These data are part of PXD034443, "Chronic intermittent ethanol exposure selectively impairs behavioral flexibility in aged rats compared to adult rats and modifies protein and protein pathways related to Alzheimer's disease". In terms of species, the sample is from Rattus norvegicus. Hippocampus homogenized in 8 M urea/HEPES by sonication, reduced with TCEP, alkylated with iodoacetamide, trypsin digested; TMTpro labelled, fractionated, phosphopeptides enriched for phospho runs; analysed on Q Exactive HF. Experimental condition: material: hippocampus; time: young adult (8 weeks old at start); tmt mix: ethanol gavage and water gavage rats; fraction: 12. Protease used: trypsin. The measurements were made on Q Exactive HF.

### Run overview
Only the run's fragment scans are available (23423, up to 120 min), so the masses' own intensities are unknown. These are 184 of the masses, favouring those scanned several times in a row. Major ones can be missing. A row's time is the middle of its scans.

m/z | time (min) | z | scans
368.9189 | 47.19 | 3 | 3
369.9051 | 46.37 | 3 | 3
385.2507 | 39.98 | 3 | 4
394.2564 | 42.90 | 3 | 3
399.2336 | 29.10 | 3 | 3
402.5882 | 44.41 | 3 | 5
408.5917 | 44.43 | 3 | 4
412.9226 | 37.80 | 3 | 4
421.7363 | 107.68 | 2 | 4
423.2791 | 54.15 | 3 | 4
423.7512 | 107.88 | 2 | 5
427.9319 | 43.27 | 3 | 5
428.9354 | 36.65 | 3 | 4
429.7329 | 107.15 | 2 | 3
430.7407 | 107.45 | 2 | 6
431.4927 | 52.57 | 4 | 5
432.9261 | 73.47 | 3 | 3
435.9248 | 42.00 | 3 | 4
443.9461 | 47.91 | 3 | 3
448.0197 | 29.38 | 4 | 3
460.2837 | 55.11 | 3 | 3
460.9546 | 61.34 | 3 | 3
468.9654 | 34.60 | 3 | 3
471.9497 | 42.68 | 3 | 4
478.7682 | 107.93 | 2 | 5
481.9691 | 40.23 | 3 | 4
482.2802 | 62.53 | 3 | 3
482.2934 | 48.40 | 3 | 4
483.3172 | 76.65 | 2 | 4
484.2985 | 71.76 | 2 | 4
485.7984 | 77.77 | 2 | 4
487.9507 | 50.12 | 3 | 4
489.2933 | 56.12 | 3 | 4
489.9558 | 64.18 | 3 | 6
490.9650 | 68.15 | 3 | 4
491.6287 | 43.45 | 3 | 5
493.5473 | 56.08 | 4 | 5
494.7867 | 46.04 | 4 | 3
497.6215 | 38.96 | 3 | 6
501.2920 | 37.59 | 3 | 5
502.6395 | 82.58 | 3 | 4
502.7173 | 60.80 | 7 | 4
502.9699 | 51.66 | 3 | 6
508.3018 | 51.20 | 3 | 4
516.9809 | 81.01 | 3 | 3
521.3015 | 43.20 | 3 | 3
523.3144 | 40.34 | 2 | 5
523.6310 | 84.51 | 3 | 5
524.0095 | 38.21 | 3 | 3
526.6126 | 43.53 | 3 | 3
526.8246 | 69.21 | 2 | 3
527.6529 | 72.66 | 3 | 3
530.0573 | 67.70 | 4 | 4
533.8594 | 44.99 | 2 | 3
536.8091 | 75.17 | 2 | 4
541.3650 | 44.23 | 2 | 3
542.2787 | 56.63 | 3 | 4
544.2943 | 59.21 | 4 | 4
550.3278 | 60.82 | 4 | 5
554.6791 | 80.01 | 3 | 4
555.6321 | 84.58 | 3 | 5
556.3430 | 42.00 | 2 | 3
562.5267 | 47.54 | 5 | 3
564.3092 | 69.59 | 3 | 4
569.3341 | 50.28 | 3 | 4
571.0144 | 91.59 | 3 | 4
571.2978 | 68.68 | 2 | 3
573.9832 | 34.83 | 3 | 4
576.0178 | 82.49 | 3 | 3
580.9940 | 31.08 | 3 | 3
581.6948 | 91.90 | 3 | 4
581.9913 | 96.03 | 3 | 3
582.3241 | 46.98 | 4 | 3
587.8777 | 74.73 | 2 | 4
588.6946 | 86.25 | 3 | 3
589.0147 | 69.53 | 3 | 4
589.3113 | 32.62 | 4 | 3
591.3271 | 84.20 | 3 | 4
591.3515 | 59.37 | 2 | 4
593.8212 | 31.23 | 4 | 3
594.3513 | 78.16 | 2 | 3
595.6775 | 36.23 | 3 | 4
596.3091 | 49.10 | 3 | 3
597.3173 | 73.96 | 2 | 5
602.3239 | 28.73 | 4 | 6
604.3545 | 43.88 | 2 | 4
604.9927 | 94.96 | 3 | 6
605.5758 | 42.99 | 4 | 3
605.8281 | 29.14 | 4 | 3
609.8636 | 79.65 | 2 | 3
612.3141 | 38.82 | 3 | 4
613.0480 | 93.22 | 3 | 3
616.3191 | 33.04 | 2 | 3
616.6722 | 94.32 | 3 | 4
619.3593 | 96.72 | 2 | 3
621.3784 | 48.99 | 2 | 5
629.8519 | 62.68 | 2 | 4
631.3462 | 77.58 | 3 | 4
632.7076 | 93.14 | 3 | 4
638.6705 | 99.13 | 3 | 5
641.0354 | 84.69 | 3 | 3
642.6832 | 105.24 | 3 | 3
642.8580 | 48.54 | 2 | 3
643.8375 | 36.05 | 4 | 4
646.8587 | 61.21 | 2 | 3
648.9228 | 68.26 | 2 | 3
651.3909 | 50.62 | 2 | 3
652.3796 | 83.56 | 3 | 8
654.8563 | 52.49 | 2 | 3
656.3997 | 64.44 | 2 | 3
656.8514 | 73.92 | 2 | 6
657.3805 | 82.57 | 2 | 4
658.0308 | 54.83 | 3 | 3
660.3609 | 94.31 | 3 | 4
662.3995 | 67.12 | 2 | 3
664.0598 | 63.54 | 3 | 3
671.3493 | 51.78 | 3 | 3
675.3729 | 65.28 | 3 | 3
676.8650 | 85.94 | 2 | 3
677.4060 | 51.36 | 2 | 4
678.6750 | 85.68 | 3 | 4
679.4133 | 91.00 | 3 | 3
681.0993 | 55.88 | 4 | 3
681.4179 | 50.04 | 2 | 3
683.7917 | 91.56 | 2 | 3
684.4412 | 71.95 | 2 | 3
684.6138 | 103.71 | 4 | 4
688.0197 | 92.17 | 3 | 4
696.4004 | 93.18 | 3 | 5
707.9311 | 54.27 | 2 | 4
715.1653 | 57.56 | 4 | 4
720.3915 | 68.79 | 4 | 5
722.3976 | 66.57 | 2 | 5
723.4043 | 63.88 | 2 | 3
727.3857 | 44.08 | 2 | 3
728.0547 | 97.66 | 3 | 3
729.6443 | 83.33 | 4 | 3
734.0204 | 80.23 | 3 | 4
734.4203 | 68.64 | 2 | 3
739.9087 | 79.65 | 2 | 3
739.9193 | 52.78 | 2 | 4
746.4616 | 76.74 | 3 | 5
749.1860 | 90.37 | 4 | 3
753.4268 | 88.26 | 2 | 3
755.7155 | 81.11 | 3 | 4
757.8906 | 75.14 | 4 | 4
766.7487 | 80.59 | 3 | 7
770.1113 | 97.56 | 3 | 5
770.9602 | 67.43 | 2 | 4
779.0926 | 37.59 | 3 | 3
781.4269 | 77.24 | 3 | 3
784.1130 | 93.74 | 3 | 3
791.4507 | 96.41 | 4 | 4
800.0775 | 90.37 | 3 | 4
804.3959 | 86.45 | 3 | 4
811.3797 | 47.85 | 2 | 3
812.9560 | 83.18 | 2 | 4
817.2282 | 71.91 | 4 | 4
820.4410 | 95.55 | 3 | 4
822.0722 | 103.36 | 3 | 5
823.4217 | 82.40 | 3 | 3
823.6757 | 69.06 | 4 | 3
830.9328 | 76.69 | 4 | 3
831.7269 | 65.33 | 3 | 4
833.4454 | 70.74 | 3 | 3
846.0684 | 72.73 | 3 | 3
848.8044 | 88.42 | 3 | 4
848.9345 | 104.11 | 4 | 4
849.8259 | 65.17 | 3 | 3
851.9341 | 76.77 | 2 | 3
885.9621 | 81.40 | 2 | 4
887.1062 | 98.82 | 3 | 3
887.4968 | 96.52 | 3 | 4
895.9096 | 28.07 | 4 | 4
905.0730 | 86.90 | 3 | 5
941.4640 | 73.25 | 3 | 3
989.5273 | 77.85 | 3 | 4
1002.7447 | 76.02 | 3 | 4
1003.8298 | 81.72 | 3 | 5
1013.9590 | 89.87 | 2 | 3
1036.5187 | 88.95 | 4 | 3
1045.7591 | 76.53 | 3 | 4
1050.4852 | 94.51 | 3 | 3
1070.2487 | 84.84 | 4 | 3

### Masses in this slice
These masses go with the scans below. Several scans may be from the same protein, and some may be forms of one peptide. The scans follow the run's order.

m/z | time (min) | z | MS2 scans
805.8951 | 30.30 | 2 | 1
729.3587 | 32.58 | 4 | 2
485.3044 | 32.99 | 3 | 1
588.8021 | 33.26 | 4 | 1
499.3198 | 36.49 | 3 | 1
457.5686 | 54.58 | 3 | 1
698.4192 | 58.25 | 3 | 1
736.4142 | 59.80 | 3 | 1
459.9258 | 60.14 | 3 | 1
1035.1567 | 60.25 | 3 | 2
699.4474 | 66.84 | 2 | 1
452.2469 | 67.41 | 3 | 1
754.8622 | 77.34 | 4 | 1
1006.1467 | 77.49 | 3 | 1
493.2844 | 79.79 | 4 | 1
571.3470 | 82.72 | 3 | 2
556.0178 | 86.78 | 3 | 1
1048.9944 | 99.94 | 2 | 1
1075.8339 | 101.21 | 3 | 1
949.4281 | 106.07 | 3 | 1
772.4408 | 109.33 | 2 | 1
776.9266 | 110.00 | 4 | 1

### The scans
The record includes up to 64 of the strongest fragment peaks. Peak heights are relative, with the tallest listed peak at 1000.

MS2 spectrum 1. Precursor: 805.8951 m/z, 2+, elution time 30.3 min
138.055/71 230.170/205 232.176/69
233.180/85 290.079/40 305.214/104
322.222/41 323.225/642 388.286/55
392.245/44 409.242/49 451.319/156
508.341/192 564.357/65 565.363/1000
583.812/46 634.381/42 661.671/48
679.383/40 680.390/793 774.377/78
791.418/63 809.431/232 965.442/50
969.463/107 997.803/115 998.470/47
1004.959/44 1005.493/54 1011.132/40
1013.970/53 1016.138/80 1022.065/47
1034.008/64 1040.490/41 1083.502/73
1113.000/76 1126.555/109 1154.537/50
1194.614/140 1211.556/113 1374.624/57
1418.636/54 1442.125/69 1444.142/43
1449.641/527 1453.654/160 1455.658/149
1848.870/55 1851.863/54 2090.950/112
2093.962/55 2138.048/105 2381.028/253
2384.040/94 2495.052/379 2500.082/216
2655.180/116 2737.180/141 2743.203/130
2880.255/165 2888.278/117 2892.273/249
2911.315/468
Proposed peptide: not identified

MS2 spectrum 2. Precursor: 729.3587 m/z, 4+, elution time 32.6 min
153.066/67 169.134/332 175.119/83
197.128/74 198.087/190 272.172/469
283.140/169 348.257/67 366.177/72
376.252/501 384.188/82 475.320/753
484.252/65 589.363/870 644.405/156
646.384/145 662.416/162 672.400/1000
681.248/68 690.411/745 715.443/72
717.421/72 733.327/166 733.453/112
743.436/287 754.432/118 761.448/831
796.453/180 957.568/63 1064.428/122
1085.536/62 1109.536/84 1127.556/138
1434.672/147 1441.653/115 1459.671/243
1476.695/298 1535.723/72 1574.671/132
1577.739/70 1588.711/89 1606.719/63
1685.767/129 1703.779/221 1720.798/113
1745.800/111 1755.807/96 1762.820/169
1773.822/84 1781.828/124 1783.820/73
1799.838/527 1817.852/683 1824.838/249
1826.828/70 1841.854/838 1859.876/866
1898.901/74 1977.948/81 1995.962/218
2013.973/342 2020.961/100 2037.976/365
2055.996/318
Proposed peptide: [+304.2071]-AVNTAPVPGQTPHDESDRRT[+79.9663]EPR (0.85) / [+304.2071]-AVNTAPVPGQTPHDES[+79.9663]DRRTEPR (0.05)
Annotated peaks, taking the likeliest candidate: 175.12: y1+ +R | 272.17: y2+ +P | 1574.67: y12+ | 376.25: b1+ +[+304.2071]-A | 475.32: b2+ +V | 589.36: b3+ +N | 690.41: b4+ +T | 761.45: b5+ +A | 957.57: b7+ +PV | 384.19: y3-NH3+ | 484.25: y4-H3PO4+ | 796.45: y6-H3PO4+ | 1127.56: y9-H3PO4+ | 1476.70: y12-H3PO4+ | 1577.74: y13-H3PO4+ | 1762.82: y15-H3PO4+ | 1859.88: y16-H3PO4+ | 2056.00: y18-H3PO4+ | 672.40: b4-H2O+ | 743.44: b5-H2O+ | 348.26: a1+ | 662.42: a4+ | 733.45: a5+ | 169.13: PV-CO internal | 197.13: PV internal | 283.14: PGQ internal | 681.25: PHDESD internal

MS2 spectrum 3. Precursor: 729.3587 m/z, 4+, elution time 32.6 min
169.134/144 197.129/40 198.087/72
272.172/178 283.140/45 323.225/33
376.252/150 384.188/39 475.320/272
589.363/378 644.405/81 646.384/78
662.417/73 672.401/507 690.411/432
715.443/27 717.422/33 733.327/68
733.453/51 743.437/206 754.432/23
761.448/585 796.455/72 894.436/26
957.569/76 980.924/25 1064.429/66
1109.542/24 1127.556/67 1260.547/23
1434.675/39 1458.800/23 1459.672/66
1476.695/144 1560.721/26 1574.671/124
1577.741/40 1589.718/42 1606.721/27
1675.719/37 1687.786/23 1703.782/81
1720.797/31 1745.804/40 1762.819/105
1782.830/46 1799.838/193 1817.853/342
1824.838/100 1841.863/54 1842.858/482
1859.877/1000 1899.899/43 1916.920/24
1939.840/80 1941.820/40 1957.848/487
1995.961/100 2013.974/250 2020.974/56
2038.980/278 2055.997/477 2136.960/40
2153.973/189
Same precursor as scan 2 and at about the same time. Shared peaks include that scan's b1+, b2+, b3+, b4+, b5+, b7+, y2+ and y12+.
Proposed peptide: [+304.2071]-AVNTAPVPGQTPHDESDRRT[+79.9663]EPR (0.80) / [+304.2071]-AVNTAPVPGQTPHDES[+79.9663]DRRTEPR (0.10)
Annotated peaks, taking the likeliest candidate: 272.17: y2+ +PR | 894.44: y6+ | 1574.67: y12+ | 1675.72: y13+ +T | 1957.85: y16+ +PGQ | 2153.97: y18+ +PV | 376.25: b1+ +[+304.2071]-A | 475.32: b2+ +V | 589.36: b3+ +N | 690.41: b4+ +T | 761.45: b5+ +A | 957.57: b7+ +PV | 2020.97: b17+ | 384.19: y3-NH3+ | 796.46: y6-H3PO4+ | 1127.56: y9-H3PO4+ | 1476.70: y12-H3PO4+ | 1577.74: y13-H3PO4+ | 1762.82: y15-H3PO4+ | 1859.88: y16-H3PO4+ | 1939.84: y16-H2O+ | 2056.00: y18-H3PO4+ | 2136.96: y18-NH3+ | 672.40: b4-H2O+ | 743.44: b5-H2O+ | 662.42: a4+ | 733.45: a5+ | 169.13: PV-CO internal | 197.13: PV internal | 283.14: PGQ internal

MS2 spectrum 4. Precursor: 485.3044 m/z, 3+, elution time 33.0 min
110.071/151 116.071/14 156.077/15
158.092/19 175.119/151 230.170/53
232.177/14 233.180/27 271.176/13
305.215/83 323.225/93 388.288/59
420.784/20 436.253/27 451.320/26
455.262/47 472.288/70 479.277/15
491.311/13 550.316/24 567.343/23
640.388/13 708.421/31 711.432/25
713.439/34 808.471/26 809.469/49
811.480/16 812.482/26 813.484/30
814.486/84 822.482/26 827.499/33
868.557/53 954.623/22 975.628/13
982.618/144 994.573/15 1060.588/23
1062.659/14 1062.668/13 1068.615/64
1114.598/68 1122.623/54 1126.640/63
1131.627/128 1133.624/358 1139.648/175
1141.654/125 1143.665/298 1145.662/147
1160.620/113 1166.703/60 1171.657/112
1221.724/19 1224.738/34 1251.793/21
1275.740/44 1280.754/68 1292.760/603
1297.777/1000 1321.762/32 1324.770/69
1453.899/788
Proposed peptide: [+304.2071]-SSAK[+304.2071]PSIR (0.90)
Annotated peaks: 175.12: y1+ +R | 472.29: y4+ +PSI | 975.63: y6+ +AK[+304.2071] | 1062.66: y7+ +S | 479.28: b2+ +[+304.2071]-SS | 550.32: b3+ +A | 982.62: b4+ +K[+304.2071] | 1166.70: b6+ +PS | 158.09: y1-NH3+ | 271.18: y2-NH3+ | 455.26: y4-NH3+ | 954.62: a4+ | 1453.90: precursor+ | 305.22: cleaved tag

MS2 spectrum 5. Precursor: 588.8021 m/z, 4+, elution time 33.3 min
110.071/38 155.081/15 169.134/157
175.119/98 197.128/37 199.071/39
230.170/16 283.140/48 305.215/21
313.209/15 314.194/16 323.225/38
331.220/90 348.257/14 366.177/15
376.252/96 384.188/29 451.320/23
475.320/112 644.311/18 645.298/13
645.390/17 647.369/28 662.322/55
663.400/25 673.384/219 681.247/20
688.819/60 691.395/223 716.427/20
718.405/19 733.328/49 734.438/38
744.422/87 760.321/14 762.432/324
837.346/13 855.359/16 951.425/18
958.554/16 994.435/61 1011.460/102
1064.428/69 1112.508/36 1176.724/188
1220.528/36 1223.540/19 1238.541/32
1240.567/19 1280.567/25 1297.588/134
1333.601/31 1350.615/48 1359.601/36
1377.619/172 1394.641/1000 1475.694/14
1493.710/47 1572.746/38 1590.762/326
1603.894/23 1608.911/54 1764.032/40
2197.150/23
Relative to scan 2, the neutral mass is about 562.23 Da lighter. The peaks in common include scan 2's b1+, b2+ and y1+.
Proposed peptide: [+304.2071]-AVN[+0.9840]TAPVPGQTPHDESDRR (0.95)
Annotated peaks: 175.12: y1+ +R | 331.22: y2+ +R | 662.32: y5+ +ESD | 1011.46: y8+ +PHD | 1112.51: y9+ +T | 1240.57: y10+ +Q | 1297.59: y11+ +G | 1394.64: y12+ +P | 1493.71: y13+ +V | 1590.76: y14+ +P | 376.25: b1+ +[+304.2071]-A | 475.32: b2+ +V | 691.40: b4+ +N[+0.9840]T | 762.43: b5+ +A | 958.55: b7+ +PV | 313.21: y2-H2O+ | 314.19: y2-NH3+ | 644.31: y5-H2O+ | 645.30: y5-NH3+ | 760.32: y6-NH3+ | 994.44: y8-NH3+ | 1223.54: y10-NH3+ | 1280.57: y11-NH3+ | 1377.62: y12-NH3+ | 688.82: y12-H2O++ | 1475.69: y13-H2O+ | 1572.75: y14-H2O+ | 673.38: b4-H2O+ | 744.42: b5-H2O+ | 348.26: a1+ | 663.40: a4+ | 734.44: a5+ | 155.08: PG internal | 169.13: PV-CO internal | 197.13: PV internal | 283.14: PGQ internal | 384.19: PGQT internal | 681.25: PHDESD internal | 110.07: immonium H | 305.22: cleaved tag

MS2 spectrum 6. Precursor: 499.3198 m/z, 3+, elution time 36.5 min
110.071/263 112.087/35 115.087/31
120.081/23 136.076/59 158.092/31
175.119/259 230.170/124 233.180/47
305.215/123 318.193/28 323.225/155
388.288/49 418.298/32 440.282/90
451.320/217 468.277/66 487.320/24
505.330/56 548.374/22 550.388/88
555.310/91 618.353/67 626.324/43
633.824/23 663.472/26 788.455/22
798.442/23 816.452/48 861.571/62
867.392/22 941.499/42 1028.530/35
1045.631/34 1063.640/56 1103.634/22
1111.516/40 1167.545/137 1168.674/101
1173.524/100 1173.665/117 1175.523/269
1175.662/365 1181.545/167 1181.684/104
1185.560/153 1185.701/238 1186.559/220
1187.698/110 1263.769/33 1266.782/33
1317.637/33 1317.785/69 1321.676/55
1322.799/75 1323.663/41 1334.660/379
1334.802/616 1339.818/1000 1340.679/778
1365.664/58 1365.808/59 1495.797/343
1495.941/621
Proposed peptide: [+304.2071]-SSRPTIVK[+304.2071] (0.90)
Annotated peaks: 451.32: y1+ +K[+304.2071] | 550.39: y2+ +V | 663.47: y3+ +I | 861.57: y5+ +PT | 318.19: b3++ +[+304.2071]-SSR | 1045.63: b7+ | 618.35: b3-NH3+ | 816.45: b5-NH3+ | 1495.94: precursor+ | 112.09: immonium R-NH3 | 305.22: cleaved tag

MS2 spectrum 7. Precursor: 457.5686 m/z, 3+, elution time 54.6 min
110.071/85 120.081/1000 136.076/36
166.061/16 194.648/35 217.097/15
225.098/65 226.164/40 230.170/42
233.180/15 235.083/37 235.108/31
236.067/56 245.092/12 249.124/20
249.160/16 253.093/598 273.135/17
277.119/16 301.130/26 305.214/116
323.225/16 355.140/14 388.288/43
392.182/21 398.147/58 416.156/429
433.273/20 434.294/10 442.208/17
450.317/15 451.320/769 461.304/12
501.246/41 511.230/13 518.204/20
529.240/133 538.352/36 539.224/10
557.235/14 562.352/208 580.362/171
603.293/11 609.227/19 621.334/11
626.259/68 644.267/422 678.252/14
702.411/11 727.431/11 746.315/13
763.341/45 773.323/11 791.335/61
Proposed peptide: DHYLDFEK[+304.2071] (0.99)
Annotated peaks: 451.32: y1+ +K[+304.2071] | 226.16: y1++ | 580.36: y2+ +E | 727.43: y3+ +F | 253.09: b2+ +DH | 416.16: b3+ +Y | 529.24: b4+ +L | 644.27: b5+ +D | 791.34: b6+ +F | 434.29: y1-NH3+ | 562.35: y2-H2O+ | 235.08: b2-H2O+ | 398.15: b3-H2O+ | 511.23: b4-H2O+ | 626.26: b5-H2O+ | 773.32: b6-H2O+ | 225.10: a2+ | 501.25: a4+ | 763.34: a6+ | 249.12: FE-CO internal | 273.14: HY-CO internal | 277.12: FE internal | 301.13: HY internal | 392.18: YLD internal | 110.07: immonium H | 120.08: immonium F | 136.08: immonium Y | 305.21: cleaved tag

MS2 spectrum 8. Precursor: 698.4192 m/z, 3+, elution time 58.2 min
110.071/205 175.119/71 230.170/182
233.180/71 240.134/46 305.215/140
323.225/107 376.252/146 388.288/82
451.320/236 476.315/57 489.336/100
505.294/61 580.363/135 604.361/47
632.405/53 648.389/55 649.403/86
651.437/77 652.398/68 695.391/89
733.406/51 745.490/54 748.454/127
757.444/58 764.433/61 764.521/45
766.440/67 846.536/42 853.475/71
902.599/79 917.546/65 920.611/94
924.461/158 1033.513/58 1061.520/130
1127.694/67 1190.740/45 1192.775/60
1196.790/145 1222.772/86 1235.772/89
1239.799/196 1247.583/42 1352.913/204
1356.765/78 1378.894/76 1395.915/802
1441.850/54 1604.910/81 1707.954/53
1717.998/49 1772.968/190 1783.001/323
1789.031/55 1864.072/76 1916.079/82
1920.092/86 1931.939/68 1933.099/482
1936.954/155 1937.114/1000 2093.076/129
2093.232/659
Proposed peptide: [+304.2071]-ALYNSIK[+304.2071]N[+0.9840]EK[+304.2071] (0.99)
Annotated peaks: 451.32: y1+ +K[+304.2071] | 580.36: y2+ +E | 695.39: y3+ +N[+0.9840] | 1127.69: y4+ +K[+304.2071] | 1441.85: y7+ +NSI | 1604.91: y8+ +Y | 1718.00: y9+ +L | 376.25: b1+ +[+304.2071]-A | 489.34: b2+ +L | 652.40: b3+ +Y | 766.44: b4+ +N | 853.48: b5+ +S | 757.44: b8++ +IK[+304.2071]N[+0.9840] | 1222.77: y5-H2O+ | 2093.23: precursor+ | 305.22: cleaved tag

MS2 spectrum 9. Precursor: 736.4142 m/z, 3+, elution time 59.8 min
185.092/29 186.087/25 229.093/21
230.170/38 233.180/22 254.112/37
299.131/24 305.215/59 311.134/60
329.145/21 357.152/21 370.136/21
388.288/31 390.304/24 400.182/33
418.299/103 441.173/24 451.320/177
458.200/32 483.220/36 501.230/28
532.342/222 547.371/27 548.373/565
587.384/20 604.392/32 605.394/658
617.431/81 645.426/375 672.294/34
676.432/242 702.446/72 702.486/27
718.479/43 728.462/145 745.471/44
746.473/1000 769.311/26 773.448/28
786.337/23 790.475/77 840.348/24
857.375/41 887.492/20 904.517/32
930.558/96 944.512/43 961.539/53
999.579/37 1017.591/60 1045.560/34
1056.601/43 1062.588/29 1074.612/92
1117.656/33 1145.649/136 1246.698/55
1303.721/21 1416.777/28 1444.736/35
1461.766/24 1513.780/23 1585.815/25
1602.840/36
Proposed peptide: [+304.2071]-LNITPSSGATGNNAGPK[+304.2071] (0.99)
Annotated peaks: 451.32: y1+ +K[+304.2071] | 548.37: y2+ +P | 605.39: y3+ +G | 676.43: y4+ +A | 790.48: y5+ +N | 904.52: y6+ +N | 961.54: y7+ +G | 1062.59: y8+ +T | 1461.77: y13+ | 418.30: b1+ +[+304.2071]-L | 532.34: b2+ +N | 645.43: b3+ +I | 746.47: b4+ +T | 930.56: b6+ +PS | 1017.59: b7+ +S | 1074.61: b8+ +G | 1145.65: b9+ +A | 1246.70: b10+ +T | 1303.72: b11+ +G | 1602.84: b14+ +NNA | 587.38: y3-H2O+ | 773.45: y5-NH3+ | 887.49: y6-NH3+ | 944.51: y7-NH3+ | 1045.56: y8-NH3+ | 1444.74: y13-NH3+ | 728.46: b4-H2O+ | 999.58: b7-H2O+ | 1056.60: b8-H2O+ | 1585.82: b14-NH3+ | 390.30: a1+ | 617.43: a3+ | 718.48: a4+ | 1117.66: a9+ | 185.09: PS internal | 186.09: NA internal | 229.09: NN internal | 329.15: PSSG internal | 357.15: GNNA internal | 400.18: PSSGA internal | 501.23: PSSGAT internal | 305.22: cleaved tag

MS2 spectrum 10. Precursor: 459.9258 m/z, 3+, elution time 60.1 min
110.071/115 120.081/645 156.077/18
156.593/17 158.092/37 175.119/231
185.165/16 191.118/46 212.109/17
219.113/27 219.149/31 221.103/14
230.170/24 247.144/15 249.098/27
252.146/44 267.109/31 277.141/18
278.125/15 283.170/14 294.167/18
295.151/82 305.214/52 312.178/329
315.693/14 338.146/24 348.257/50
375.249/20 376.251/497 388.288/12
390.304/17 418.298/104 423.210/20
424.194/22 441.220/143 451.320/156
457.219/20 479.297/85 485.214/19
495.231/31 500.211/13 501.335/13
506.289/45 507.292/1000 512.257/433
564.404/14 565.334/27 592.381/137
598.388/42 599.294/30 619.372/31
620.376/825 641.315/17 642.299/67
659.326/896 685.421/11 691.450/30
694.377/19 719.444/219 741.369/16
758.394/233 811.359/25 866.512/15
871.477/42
Proposed peptide: [+304.2071]-AMLVFAEHR (0.99)
Annotated peaks: 175.12: y1+ +R | 312.18: y2+ +H | 156.59: y2++ | 441.22: y3+ +E | 512.26: y4+ +A | 659.33: y5+ +F | 758.39: y6+ +V | 871.48: y7+ +L | 376.25: b1+ +[+304.2071]-A | 507.29: b2+ +M | 620.38: b3+ +L | 719.44: b4+ +V | 866.51: b5+ +F | 158.09: y1-NH3+ | 294.17: y2-H2O+ | 295.15: y2-NH3+ | 423.21: y3-H2O+ | 424.19: y3-NH3+ | 212.11: y3-H2O++ | 495.23: y4-NH3+ | 641.32: y5-H2O+ | 642.30: y5-NH3+ | 741.37: y6-NH3+ | 348.26: a1+ | 479.30: a2+ | 592.38: a3+ | 691.45: a4+ | 191.12: FA-CO internal | 219.11: FA internal | 219.15: VF-CO internal | 247.14: VF internal | 249.10: EH-H2O internal | 267.11: EH internal | 338.15: AEH internal | 485.21: FAEH internal | 110.07: immonium H | 120.08: immonium F | 305.21: cleaved tag

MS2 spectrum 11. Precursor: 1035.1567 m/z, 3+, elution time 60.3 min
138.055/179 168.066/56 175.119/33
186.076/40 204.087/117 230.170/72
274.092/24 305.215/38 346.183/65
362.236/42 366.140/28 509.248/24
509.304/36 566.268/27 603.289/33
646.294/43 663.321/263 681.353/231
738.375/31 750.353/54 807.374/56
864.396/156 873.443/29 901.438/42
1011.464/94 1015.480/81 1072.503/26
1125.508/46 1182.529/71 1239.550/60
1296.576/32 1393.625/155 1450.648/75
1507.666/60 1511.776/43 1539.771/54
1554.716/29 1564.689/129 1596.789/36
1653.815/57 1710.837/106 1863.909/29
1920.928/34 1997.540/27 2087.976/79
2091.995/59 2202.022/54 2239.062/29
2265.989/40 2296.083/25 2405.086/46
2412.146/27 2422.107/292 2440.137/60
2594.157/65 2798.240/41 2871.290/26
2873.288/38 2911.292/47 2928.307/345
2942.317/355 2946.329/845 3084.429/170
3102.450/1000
Proposed peptide: no confident match

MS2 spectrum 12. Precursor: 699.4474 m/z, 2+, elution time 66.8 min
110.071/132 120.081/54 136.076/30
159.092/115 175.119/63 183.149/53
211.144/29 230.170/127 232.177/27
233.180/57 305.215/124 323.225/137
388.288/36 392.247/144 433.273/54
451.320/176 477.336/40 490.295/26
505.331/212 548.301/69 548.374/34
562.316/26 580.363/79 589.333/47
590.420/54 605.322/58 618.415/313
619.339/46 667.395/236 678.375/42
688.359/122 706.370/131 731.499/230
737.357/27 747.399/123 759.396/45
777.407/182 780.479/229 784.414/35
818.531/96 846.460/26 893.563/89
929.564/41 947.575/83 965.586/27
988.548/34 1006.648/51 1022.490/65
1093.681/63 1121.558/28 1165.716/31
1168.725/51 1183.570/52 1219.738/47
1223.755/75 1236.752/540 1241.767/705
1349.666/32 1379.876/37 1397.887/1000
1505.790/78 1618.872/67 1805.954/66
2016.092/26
Proposed peptide: [+304.2071]-SLILSEK[+304.2071] (0.90)
Annotated peaks: 451.32: y1+ +K[+304.2071] | 580.36: y2+ +E | 667.40: y3+ +S | 780.48: y4+ +L | 893.56: y5+ +I | 1006.65: y6+ +L | 392.25: b1+ +[+304.2071]-S | 505.33: b2+ +L | 618.42: b3+ +I | 731.50: b4+ +L | 818.53: b5+ +S | 947.58: b6+ +E | 929.56: b6-H2O+ | 477.34: a2+ | 590.42: a3+ | 1397.89: precursor+ | 305.22: cleaved tag

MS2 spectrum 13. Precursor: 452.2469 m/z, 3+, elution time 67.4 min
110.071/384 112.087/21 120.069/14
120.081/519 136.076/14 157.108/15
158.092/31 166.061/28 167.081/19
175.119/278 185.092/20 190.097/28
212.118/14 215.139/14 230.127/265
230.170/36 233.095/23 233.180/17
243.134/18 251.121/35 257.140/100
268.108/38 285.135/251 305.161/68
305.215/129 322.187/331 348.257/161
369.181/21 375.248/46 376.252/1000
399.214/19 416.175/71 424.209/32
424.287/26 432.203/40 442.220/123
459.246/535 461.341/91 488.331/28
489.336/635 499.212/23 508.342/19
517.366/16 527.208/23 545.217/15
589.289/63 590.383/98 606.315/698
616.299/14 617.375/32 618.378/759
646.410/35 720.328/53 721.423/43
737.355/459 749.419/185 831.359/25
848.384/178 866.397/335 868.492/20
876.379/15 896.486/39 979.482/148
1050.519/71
Proposed peptide: [+304.2071]-AIEMFHFR (0.99)
Annotated peaks: 175.12: y1+ +R | 322.19: y2+ +F | 459.25: y3+ +H | 230.13: y3++ | 606.32: y4+ +F | 737.36: y5+ +M | 369.18: y5++ | 866.40: y6+ +E | 979.48: y7+ +I | 376.25: b1+ +[+304.2071]-A | 489.34: b2+ +I | 618.38: b3+ +E | 749.42: b4+ +M | 896.49: b5+ +F | 157.11: y1-H2O+ | 158.09: y1-NH3+ | 305.16: y2-NH3+ | 442.22: y3-NH3+ | 589.29: y4-NH3+ | 720.33: y5-NH3+ | 848.38: y6-H2O+ | 348.26: a1+ | 461.34: a2+ | 590.38: a3+ | 721.42: a4+ | 868.49: a5+ | 215.14: IE-CO internal | 243.13: IE internal | 257.14: FH-CO internal | 285.14: FH internal | 416.18: MFH internal | 432.20: FHF internal | 545.22: EMFH internal | 110.07: immonium H | 112.09: immonium R-NH3 | 120.08: immonium F | 305.22: cleaved tag

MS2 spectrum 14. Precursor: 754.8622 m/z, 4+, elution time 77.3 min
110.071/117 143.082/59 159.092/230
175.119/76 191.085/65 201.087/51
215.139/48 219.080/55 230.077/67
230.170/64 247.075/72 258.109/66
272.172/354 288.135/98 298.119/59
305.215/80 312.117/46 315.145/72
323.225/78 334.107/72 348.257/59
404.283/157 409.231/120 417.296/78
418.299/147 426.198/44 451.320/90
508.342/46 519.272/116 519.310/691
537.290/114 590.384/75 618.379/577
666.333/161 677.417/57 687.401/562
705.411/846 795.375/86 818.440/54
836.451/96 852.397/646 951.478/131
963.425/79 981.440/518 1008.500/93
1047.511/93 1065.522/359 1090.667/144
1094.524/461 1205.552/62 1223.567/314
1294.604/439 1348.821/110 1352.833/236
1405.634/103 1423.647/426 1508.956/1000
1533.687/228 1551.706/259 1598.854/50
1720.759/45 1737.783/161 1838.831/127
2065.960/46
Proposed peptide: [+304.2071]-VDVSMDGGLTWQEAELEGEEQHPR (0.99)
Annotated peaks: 175.12: y1+ +R | 272.17: y2+ +P | 409.23: y3+ +H | 537.29: y4+ +Q | 666.33: y5+ +E | 795.38: y6+ +E | 852.40: y7+ +G | 981.44: y8+ +E | 1094.52: y9+ +L | 1223.57: y10+ +E | 1294.60: y11+ +A | 1423.65: y12+ +E | 1551.71: y13+ +Q | 1737.78: y14+ +W | 1838.83: y15+ +T | 2065.96: y18+ +GGL | 404.28: b1+ +[+304.2071]-V | 519.31: b2+ +D | 618.38: b3+ +V | 705.41: b4+ +S | 836.45: b5+ +M | 951.48: b6+ +D | 1008.50: b7+ +G | 1065.52: b8+ +G | 963.43: y8-H2O+ | 1205.55: y10-H2O+ | 1405.63: y12-H2O+ | 1533.69: y13-H2O+ | 1720.76: y14-NH3+ | 687.40: b4-H2O+ | 818.44: b5-H2O+ | 1047.51: b8-H2O+ | 590.38: a3+ | 677.42: a4+ | 191.09: SM-CO internal | 201.09: EA internal | 215.14: LT internal | 219.08: SM internal | 230.08: DGG internal | 247.08: MD internal | 258.11: QE internal | 288.14: TW internal | 315.15: WQ internal | 334.11: SMD internal | 110.07: immonium H | 159.09: immonium W | 305.22: cleaved tag

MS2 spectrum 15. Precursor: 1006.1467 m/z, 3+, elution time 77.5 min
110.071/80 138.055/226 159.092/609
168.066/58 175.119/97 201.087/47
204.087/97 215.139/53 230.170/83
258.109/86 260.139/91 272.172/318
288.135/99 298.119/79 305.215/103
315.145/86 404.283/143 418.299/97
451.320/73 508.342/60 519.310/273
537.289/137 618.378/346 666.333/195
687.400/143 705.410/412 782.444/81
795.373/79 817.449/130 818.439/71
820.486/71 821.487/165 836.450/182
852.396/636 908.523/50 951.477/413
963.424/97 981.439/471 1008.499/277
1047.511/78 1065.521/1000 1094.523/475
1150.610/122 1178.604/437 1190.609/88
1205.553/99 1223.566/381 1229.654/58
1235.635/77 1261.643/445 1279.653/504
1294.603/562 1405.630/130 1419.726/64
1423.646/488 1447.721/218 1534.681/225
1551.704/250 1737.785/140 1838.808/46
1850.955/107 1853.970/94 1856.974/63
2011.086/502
The same neutral mass as scan 14, at another charge and at about the same time. Shared peaks include that scan's y7+, y8+, y9+, y10+, y11+, y12+, y13+ and y14+.
Proposed peptide: [+304.2071]-VDVSMDGGLTWQEAELEGEEQHPR (0.99)
Annotated peaks: 175.12: y1+ +R | 272.17: y2+ +P | 537.29: y4+ +QH | 666.33: y5+ +E | 795.37: y6+ +E | 852.40: y7+ +G | 981.44: y8+ +E | 1094.52: y9+ +L | 1223.57: y10+ +E | 1294.60: y11+ +A | 1423.65: y12+ +E | 1551.70: y13+ +Q | 1737.79: y14+ +W | 404.28: b1+ +[+304.2071]-V | 519.31: b2+ +D | 618.38: b3+ +V | 705.41: b4+ +S | 836.45: b5+ +M | 951.48: b6+ +D | 1008.50: b7+ +G | 1065.52: b8+ +G | 1178.60: b9+ +L | 1279.65: b10+ +T | 963.42: y8-H2O+ | 1205.55: y10-H2O+ | 1405.63: y12-H2O+ | 1534.68: y13-NH3+ | 687.40: b4-H2O+ | 818.44: b5-H2O+ | 1047.51: b8-H2O+ | 1261.64: b10-H2O+ | 1447.72: b11-H2O+ | 1150.61: a9+ | 201.09: EA internal | 215.14: LT internal | 258.11: QE internal | 260.14: TW-CO internal | 288.14: TW internal | 315.15: WQ internal | 110.07: immonium H | 159.09: immonium W | 305.22: cleaved tag

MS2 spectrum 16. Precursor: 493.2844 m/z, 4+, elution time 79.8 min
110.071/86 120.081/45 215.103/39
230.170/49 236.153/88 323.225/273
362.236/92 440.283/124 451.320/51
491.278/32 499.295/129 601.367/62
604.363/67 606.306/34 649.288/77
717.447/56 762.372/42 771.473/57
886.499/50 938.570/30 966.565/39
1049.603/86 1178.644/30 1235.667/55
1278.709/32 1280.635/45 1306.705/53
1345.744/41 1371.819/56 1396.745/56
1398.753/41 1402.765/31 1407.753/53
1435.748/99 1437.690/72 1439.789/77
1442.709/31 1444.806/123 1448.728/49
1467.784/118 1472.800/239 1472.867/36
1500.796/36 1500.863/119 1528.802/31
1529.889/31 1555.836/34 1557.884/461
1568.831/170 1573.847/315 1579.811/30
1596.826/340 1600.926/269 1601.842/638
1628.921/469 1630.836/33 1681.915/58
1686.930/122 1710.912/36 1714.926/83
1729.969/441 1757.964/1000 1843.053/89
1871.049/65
Proposed peptide: not identified

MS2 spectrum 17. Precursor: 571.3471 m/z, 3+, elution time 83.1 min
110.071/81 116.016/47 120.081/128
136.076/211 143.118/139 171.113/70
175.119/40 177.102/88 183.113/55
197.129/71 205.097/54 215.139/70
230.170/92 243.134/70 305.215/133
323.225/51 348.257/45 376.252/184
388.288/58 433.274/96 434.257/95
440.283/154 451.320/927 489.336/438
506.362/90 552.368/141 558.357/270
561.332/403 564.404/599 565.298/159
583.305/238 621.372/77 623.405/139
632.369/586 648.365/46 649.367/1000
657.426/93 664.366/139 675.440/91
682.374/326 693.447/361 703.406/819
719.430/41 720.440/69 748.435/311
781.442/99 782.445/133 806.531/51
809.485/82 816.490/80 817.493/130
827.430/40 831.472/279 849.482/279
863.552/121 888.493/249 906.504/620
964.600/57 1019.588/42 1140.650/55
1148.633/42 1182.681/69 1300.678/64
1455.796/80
Proposed peptide: [+304.2071]-ALC[+57.0215]VTGLELK[+304.2071] (0.99)
Annotated peaks: 451.32: y1+ +K[+304.2071] | 564.40: y2+ +L | 693.45: y3+ +E | 806.53: y4+ +L | 863.55: y5+ +G | 964.60: y6+ +T | 376.25: b1+ +[+304.2071]-A | 489.34: b2+ +L | 649.37: b3+ +C[+57.0215] | 748.44: b4+ +V | 849.48: b5+ +T | 906.50: b6+ +G | 1019.59: b7+ +L | 1148.63: b8+ +E | 675.44: y3-H2O+ | 831.47: b5-H2O+ | 888.49: b6-H2O+ | 348.26: a1+ | 621.37: a3+ | 720.44: a4+ | 143.12: GL-CO internal | 171.11: GL internal | 215.14: LE-CO internal | 243.13: LE internal | 305.22: cleaved tag

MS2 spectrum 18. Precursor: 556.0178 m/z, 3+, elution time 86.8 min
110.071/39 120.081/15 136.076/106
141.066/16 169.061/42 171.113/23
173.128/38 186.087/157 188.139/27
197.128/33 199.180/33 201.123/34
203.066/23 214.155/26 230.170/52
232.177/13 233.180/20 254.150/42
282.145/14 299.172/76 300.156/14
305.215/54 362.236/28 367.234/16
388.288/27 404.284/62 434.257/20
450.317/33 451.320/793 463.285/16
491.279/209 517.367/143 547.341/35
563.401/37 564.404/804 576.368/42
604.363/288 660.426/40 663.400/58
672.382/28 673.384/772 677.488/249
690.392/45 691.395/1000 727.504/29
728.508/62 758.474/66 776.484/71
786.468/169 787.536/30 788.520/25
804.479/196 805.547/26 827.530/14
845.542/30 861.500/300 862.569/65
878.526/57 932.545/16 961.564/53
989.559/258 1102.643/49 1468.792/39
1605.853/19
Proposed peptide: [+304.2071]-GELSIGQLLK[+304.2071] (0.99)
Annotated peaks: 451.32: y1+ +K[+304.2071] | 564.40: y2+ +L | 677.49: y3+ +L | 805.55: y4+ +Q | 862.57: y5+ +G | 362.24: b1+ +[+304.2071]-G | 491.28: b2+ +E | 604.36: b3+ +L | 691.40: b4+ +S | 804.48: b5+ +I | 861.50: b6+ +G | 989.56: b7+ +Q | 1102.64: b8+ +L | 787.54: y4-H2O+ | 788.52: y4-NH3+ | 845.54: y5-NH3+ | 673.38: b4-H2O+ | 786.47: b5-H2O+ | 463.29: a2+ | 576.37: a3+ | 663.40: a4+ | 776.48: a5+ | 961.56: a7+ | 171.11: IG internal | 173.13: LS-CO internal | 186.09: GQ internal | 201.12: LS internal | 299.17: IGQ internal | 305.22: cleaved tag

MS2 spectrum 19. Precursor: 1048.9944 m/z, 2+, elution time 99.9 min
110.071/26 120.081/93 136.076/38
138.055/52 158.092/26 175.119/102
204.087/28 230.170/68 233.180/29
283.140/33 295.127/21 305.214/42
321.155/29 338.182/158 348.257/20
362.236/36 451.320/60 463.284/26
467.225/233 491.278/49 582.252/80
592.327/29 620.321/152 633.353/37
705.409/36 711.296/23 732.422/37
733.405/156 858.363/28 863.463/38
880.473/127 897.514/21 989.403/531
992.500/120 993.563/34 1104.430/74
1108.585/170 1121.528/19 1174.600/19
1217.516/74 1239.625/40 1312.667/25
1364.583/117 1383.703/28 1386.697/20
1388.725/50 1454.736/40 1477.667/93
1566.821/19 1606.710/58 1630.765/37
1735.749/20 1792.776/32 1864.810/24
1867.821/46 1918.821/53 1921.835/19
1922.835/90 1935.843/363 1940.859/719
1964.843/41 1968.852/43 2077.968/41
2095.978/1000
Proposed peptide: [+304.2071]-GEEIFLDMFEDEYR (0.99)
Annotated peaks: 175.12: y1+ +R | 338.18: y2+ +Y | 467.23: y3+ +E | 582.25: y4+ +D | 711.30: y5+ +E | 858.36: y6+ +F | 989.40: y7+ +M | 1104.43: y8+ +D | 1217.52: y9+ +L | 1364.58: y10+ +F | 1477.67: y11+ +I | 1606.71: y12+ +E | 1735.75: y13+ +E | 362.24: b1+ +[+304.2071]-G | 491.28: b2+ +E | 620.32: b3+ +E | 733.41: b4+ +I | 880.47: b5+ +F | 993.56: b6+ +L | 1108.59: b7+ +D | 1239.63: b8+ +M | 1386.70: b9+ +F | 1630.77: b11+ +ED | 158.09: y1-NH3+ | 321.16: y2-NH3+ | 463.28: a2+ | 592.33: a3+ | 705.41: a4+ | 120.08: immonium F | 136.08: immonium Y | 305.21: cleaved tag

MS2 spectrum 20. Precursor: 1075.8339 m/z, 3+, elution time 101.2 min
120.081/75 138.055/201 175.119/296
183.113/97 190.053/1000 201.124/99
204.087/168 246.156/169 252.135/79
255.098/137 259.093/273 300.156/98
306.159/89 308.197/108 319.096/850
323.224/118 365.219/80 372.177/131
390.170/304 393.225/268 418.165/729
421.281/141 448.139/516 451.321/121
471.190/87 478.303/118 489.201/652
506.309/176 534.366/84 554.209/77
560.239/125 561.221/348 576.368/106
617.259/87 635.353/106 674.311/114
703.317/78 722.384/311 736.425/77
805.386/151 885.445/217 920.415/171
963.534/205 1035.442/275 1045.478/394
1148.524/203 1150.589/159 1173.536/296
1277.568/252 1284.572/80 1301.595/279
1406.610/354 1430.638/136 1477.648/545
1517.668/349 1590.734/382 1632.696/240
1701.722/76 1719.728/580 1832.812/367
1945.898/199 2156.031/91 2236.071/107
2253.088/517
Proposed peptide: [+42.0106]-M[+15.9949]EVAAGGGGGAGPPLLLSDSEQQC[+57.0215]YSELFAR (0.99)
Annotated peaks: 175.12: y1+ +R | 246.16: y2+ +A | 393.23: y3+ +F | 506.31: y4+ +L | 635.35: y5+ +E | 722.38: y6+ +S | 885.45: y7+ +Y | 1045.48: y8+ +C[+57.0215] | 1173.54: y9+ +Q | 1301.60: y10+ +Q | 1430.64: y11+ +E | 1517.67: y12+ +S | 1632.70: y13+ +D | 1719.73: y14+ +S | 1832.81: y15+ +L | 1945.90: y16+ +L | 2156.03: y18+ +PL | 2253.09: y19+ +P | 190.05: b1+ +[+42.0106]-M[+15.9949] | 319.10: b2+ +E | 418.17: b3+ +V | 489.20: b4+ +A | 560.24: b5+ +A | 617.26: b6+ +G | 1284.57: y10-NH3+ | 1701.72: y14-H2O+ | 2236.07: y19-NH3+ | 255.10: b2-CH4SO+ | 471.19: b4-H2O+ | 390.17: a3+ | 183.11: LS-H2O internal | 201.12: LS internal | 252.14: GPP internal | 300.16: EVA internal | 308.20: PPL internal | 365.22: GPPL internal | 421.28: PPLL internal | 534.37: PPLLL internal | 120.08: immonium F

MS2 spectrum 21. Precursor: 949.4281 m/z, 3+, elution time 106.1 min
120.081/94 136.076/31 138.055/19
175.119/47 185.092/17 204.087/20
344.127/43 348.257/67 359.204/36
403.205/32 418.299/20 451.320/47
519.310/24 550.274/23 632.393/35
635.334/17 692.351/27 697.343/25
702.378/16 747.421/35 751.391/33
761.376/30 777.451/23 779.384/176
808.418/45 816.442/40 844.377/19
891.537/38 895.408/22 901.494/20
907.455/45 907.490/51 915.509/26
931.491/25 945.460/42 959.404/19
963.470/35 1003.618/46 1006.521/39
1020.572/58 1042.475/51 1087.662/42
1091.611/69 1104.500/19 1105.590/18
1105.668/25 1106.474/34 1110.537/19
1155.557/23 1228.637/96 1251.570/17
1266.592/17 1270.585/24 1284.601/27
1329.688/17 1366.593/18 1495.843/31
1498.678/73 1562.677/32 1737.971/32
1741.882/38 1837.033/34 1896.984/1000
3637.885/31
Proposed peptide: [+304.2071]-EGGSGSPSFSSPMDIFDM[+15.9949]FFGGGGR (0.99)
Annotated peaks: 175.12: y1+ +R | 403.21: y5+ | 550.27: y6+ +F | 697.34: y7+ +F | 844.38: y8+ +M[+15.9949] | 959.40: y9+ +D | 1106.47: y10+ +F | 1562.68: y14+ | 635.33: b4+ | 692.35: b5+ +G | 779.38: b6+ +S | 963.47: b8+ +PS | 1110.54: b9+ +F | 1284.60: b11+ +SS | 895.41: y9-CH4SO+ | 1042.48: y10-CH4SO+ | 1155.56: y11-CH4SO+ | 1270.59: y12-CH4SO+ | 1498.68: y14-CH4SO+ | 761.38: b6-H2O+ | 945.46: b8-H2O+ | 1266.59: b11-H2O+ | 751.39: a6+ | 344.13: PMD internal | 120.08: immonium F

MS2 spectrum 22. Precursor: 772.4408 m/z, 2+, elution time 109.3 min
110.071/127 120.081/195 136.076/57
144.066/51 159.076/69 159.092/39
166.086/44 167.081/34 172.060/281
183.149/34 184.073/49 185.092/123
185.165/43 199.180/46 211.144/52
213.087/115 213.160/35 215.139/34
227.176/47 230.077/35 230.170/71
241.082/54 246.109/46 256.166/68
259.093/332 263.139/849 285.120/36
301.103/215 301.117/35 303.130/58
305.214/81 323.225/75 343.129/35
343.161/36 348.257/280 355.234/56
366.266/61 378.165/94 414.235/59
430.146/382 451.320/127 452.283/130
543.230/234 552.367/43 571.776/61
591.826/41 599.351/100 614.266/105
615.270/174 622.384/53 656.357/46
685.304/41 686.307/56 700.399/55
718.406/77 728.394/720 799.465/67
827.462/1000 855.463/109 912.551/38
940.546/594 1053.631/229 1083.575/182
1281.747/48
Proposed peptide: [+304.2071]-FFEVILIDPF (0.99)
Annotated peaks: 166.09: y1+ +F | 263.14: y2+ +P | 378.17: y3+ +D | 452.28: b1+ +[+304.2071]-F | 599.35: b2+ +F | 728.39: b3+ +E | 827.46: b4+ +V | 940.55: b5+ +I | 1053.63: b6+ +L | 1281.75: b8+ +ID | 700.40: a3+ | 799.47: a4+ | 912.55: a5+ | 185.09: DP-CO internal | 185.17: VI-CO internal | 199.18: IL-CO internal | 213.09: DP internal | 213.16: VI internal | 227.18: IL internal | 120.08: immonium F | 305.21: cleaved tag

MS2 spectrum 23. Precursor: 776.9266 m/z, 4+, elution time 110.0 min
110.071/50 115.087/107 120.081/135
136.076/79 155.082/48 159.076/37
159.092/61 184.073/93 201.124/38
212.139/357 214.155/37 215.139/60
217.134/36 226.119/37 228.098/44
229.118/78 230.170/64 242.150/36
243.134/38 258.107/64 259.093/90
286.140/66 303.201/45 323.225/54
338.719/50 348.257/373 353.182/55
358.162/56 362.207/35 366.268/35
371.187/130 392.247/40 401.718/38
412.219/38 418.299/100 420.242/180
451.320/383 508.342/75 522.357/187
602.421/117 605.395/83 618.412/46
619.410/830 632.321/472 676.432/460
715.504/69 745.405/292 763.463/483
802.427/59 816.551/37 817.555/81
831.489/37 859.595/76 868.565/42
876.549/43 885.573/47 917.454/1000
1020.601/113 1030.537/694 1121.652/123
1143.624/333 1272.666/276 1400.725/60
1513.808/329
Proposed peptide: [+304.2071]-DPDIGDLLEQLVEEITGSLSGPAK[+304.2071] (0.99)
Annotated peaks: 451.32: y1+ +K[+304.2071] | 522.36: y2+ +A | 619.41: y3+ +P | 676.43: y4+ +G | 338.72: y4++ | 763.46: y5+ +S | 876.55: y6+ +L | 1020.60: y8+ +GS | 1121.65: y9+ +T | 420.24: b1+ +[+304.2071]-D | 632.32: b3+ +PD | 745.41: b4+ +I | 802.43: b5+ +G | 917.45: b6+ +D | 1030.54: b7+ +L | 1143.62: b8+ +L | 1272.67: b9+ +E | 1400.73: b10+ +Q | 1513.81: b11+ +L | 392.25: a1+ | 155.08: GP internal | 159.08: TG internal | 201.12: SL internal | 214.16: QL-CO internal | 215.14: IT internal | 226.12: GPA internal | 229.12: DI internal | 242.15: QL internal | 243.13: LE internal | 258.11: EQ internal | 259.09: EE internal | 286.14: DIG internal | 358.16: VEE internal

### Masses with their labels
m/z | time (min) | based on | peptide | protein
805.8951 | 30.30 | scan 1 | no label | -
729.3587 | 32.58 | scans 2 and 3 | [+304.2071]-AVNTAPVPGQTPHDESDRRT[+79.9663]EPR (site uncertain) | Syt7
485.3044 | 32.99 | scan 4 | [+304.2071]-SSAK[+304.2071]PSIR | Clec16a
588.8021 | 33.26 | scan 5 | [+304.2071]-AVN[+0.9840]TAPVPGQTPHDESDRR | Syt7
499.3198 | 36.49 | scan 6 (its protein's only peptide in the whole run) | [+304.2071]-SSRPTIVK[+304.2071] | Short transient receptor potential channel 1 (A6I263) (rests on one peptide)
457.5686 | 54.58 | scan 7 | DHYLDFEK[+304.2071] | Psd3
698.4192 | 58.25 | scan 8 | [+304.2071]-ALYNSIK[+304.2071]N[+0.9840]EK[+304.2071] | Psd3
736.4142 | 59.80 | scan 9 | [+304.2071]-LNITPSSGATGNNAGPK[+304.2071] | Ndrg1
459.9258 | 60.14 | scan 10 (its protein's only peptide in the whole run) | [+304.2071]-AMLVFAEHR | Prcp (rests on one peptide)
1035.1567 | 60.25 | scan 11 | no label | -
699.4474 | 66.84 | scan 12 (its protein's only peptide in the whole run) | [+304.2071]-SLILSEK[+304.2071] | Diaph2 (rests on one peptide)
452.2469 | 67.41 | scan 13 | [+304.2071]-AIEMFHFR | Acot11
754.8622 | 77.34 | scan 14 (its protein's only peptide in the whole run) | [+304.2071]-VDVSMDGGLTWQEAELEGEEQHPR | Suox (rests on one peptide)
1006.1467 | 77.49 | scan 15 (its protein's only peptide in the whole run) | [+304.2071]-VDVSMDGGLTWQEAELEGEEQHPR | Suox (rests on one peptide)
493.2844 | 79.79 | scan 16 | no label | -
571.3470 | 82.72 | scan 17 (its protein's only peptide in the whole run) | [+304.2071]-ALC[+57.0215]VTGLELK[+304.2071] | Alg8 (rests on one peptide)
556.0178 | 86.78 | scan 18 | [+304.2071]-GELSIGQLLK[+304.2071] | Acot11
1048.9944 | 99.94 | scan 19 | [+304.2071]-GEEIFLDMFEDEYR | Clec16a
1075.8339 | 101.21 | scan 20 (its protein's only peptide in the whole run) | [+42.0106]-M[+15.9949]EVAAGGGGGAGPPLLLSDSEQQC[+57.0215]YSELFAR | Reps2 (rests on one peptide)
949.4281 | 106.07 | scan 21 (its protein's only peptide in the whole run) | [+304.2071]-EGGSGSPSFSSPMDIFDM[+15.9949]FFGGGGR | Dnaja4 (rests on one peptide)
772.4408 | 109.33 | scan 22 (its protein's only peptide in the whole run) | [+304.2071]-FFEVILIDPF | Rpl15 (rests on one peptide)
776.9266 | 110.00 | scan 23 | [+304.2071]-DPDIGDLLEQLVEEITGSLSGPAK[+304.2071] | Pi4ka

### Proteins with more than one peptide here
- Scans 2, 3 and 5: 2 peptides of Synaptotagmin-7 (Syt7, Q62747). These scans cover residues 79-101 of its 403 residues.
- Scans 4 and 19: 2 peptides of C-type lectin domain containing 16A (Clec16a, A0A8I5ZW56). These scans cover residues 354-361 and 604-617 of its 1060 residues.
- Scans 7 and 8: 2 peptides of Pleckstrin and Sec7 domain containing 3 (Psd3, A0A8I5Y8H6). These scans cover residues 974-983 and 1219-1226 of its 1296 residues.
- Scans 13 and 18: 2 peptides of Acyl-coenzyme A thioesterase 11 (Acot11, F1LX28). These scans cover residues 64-73 and 267-274 of its 594 residues.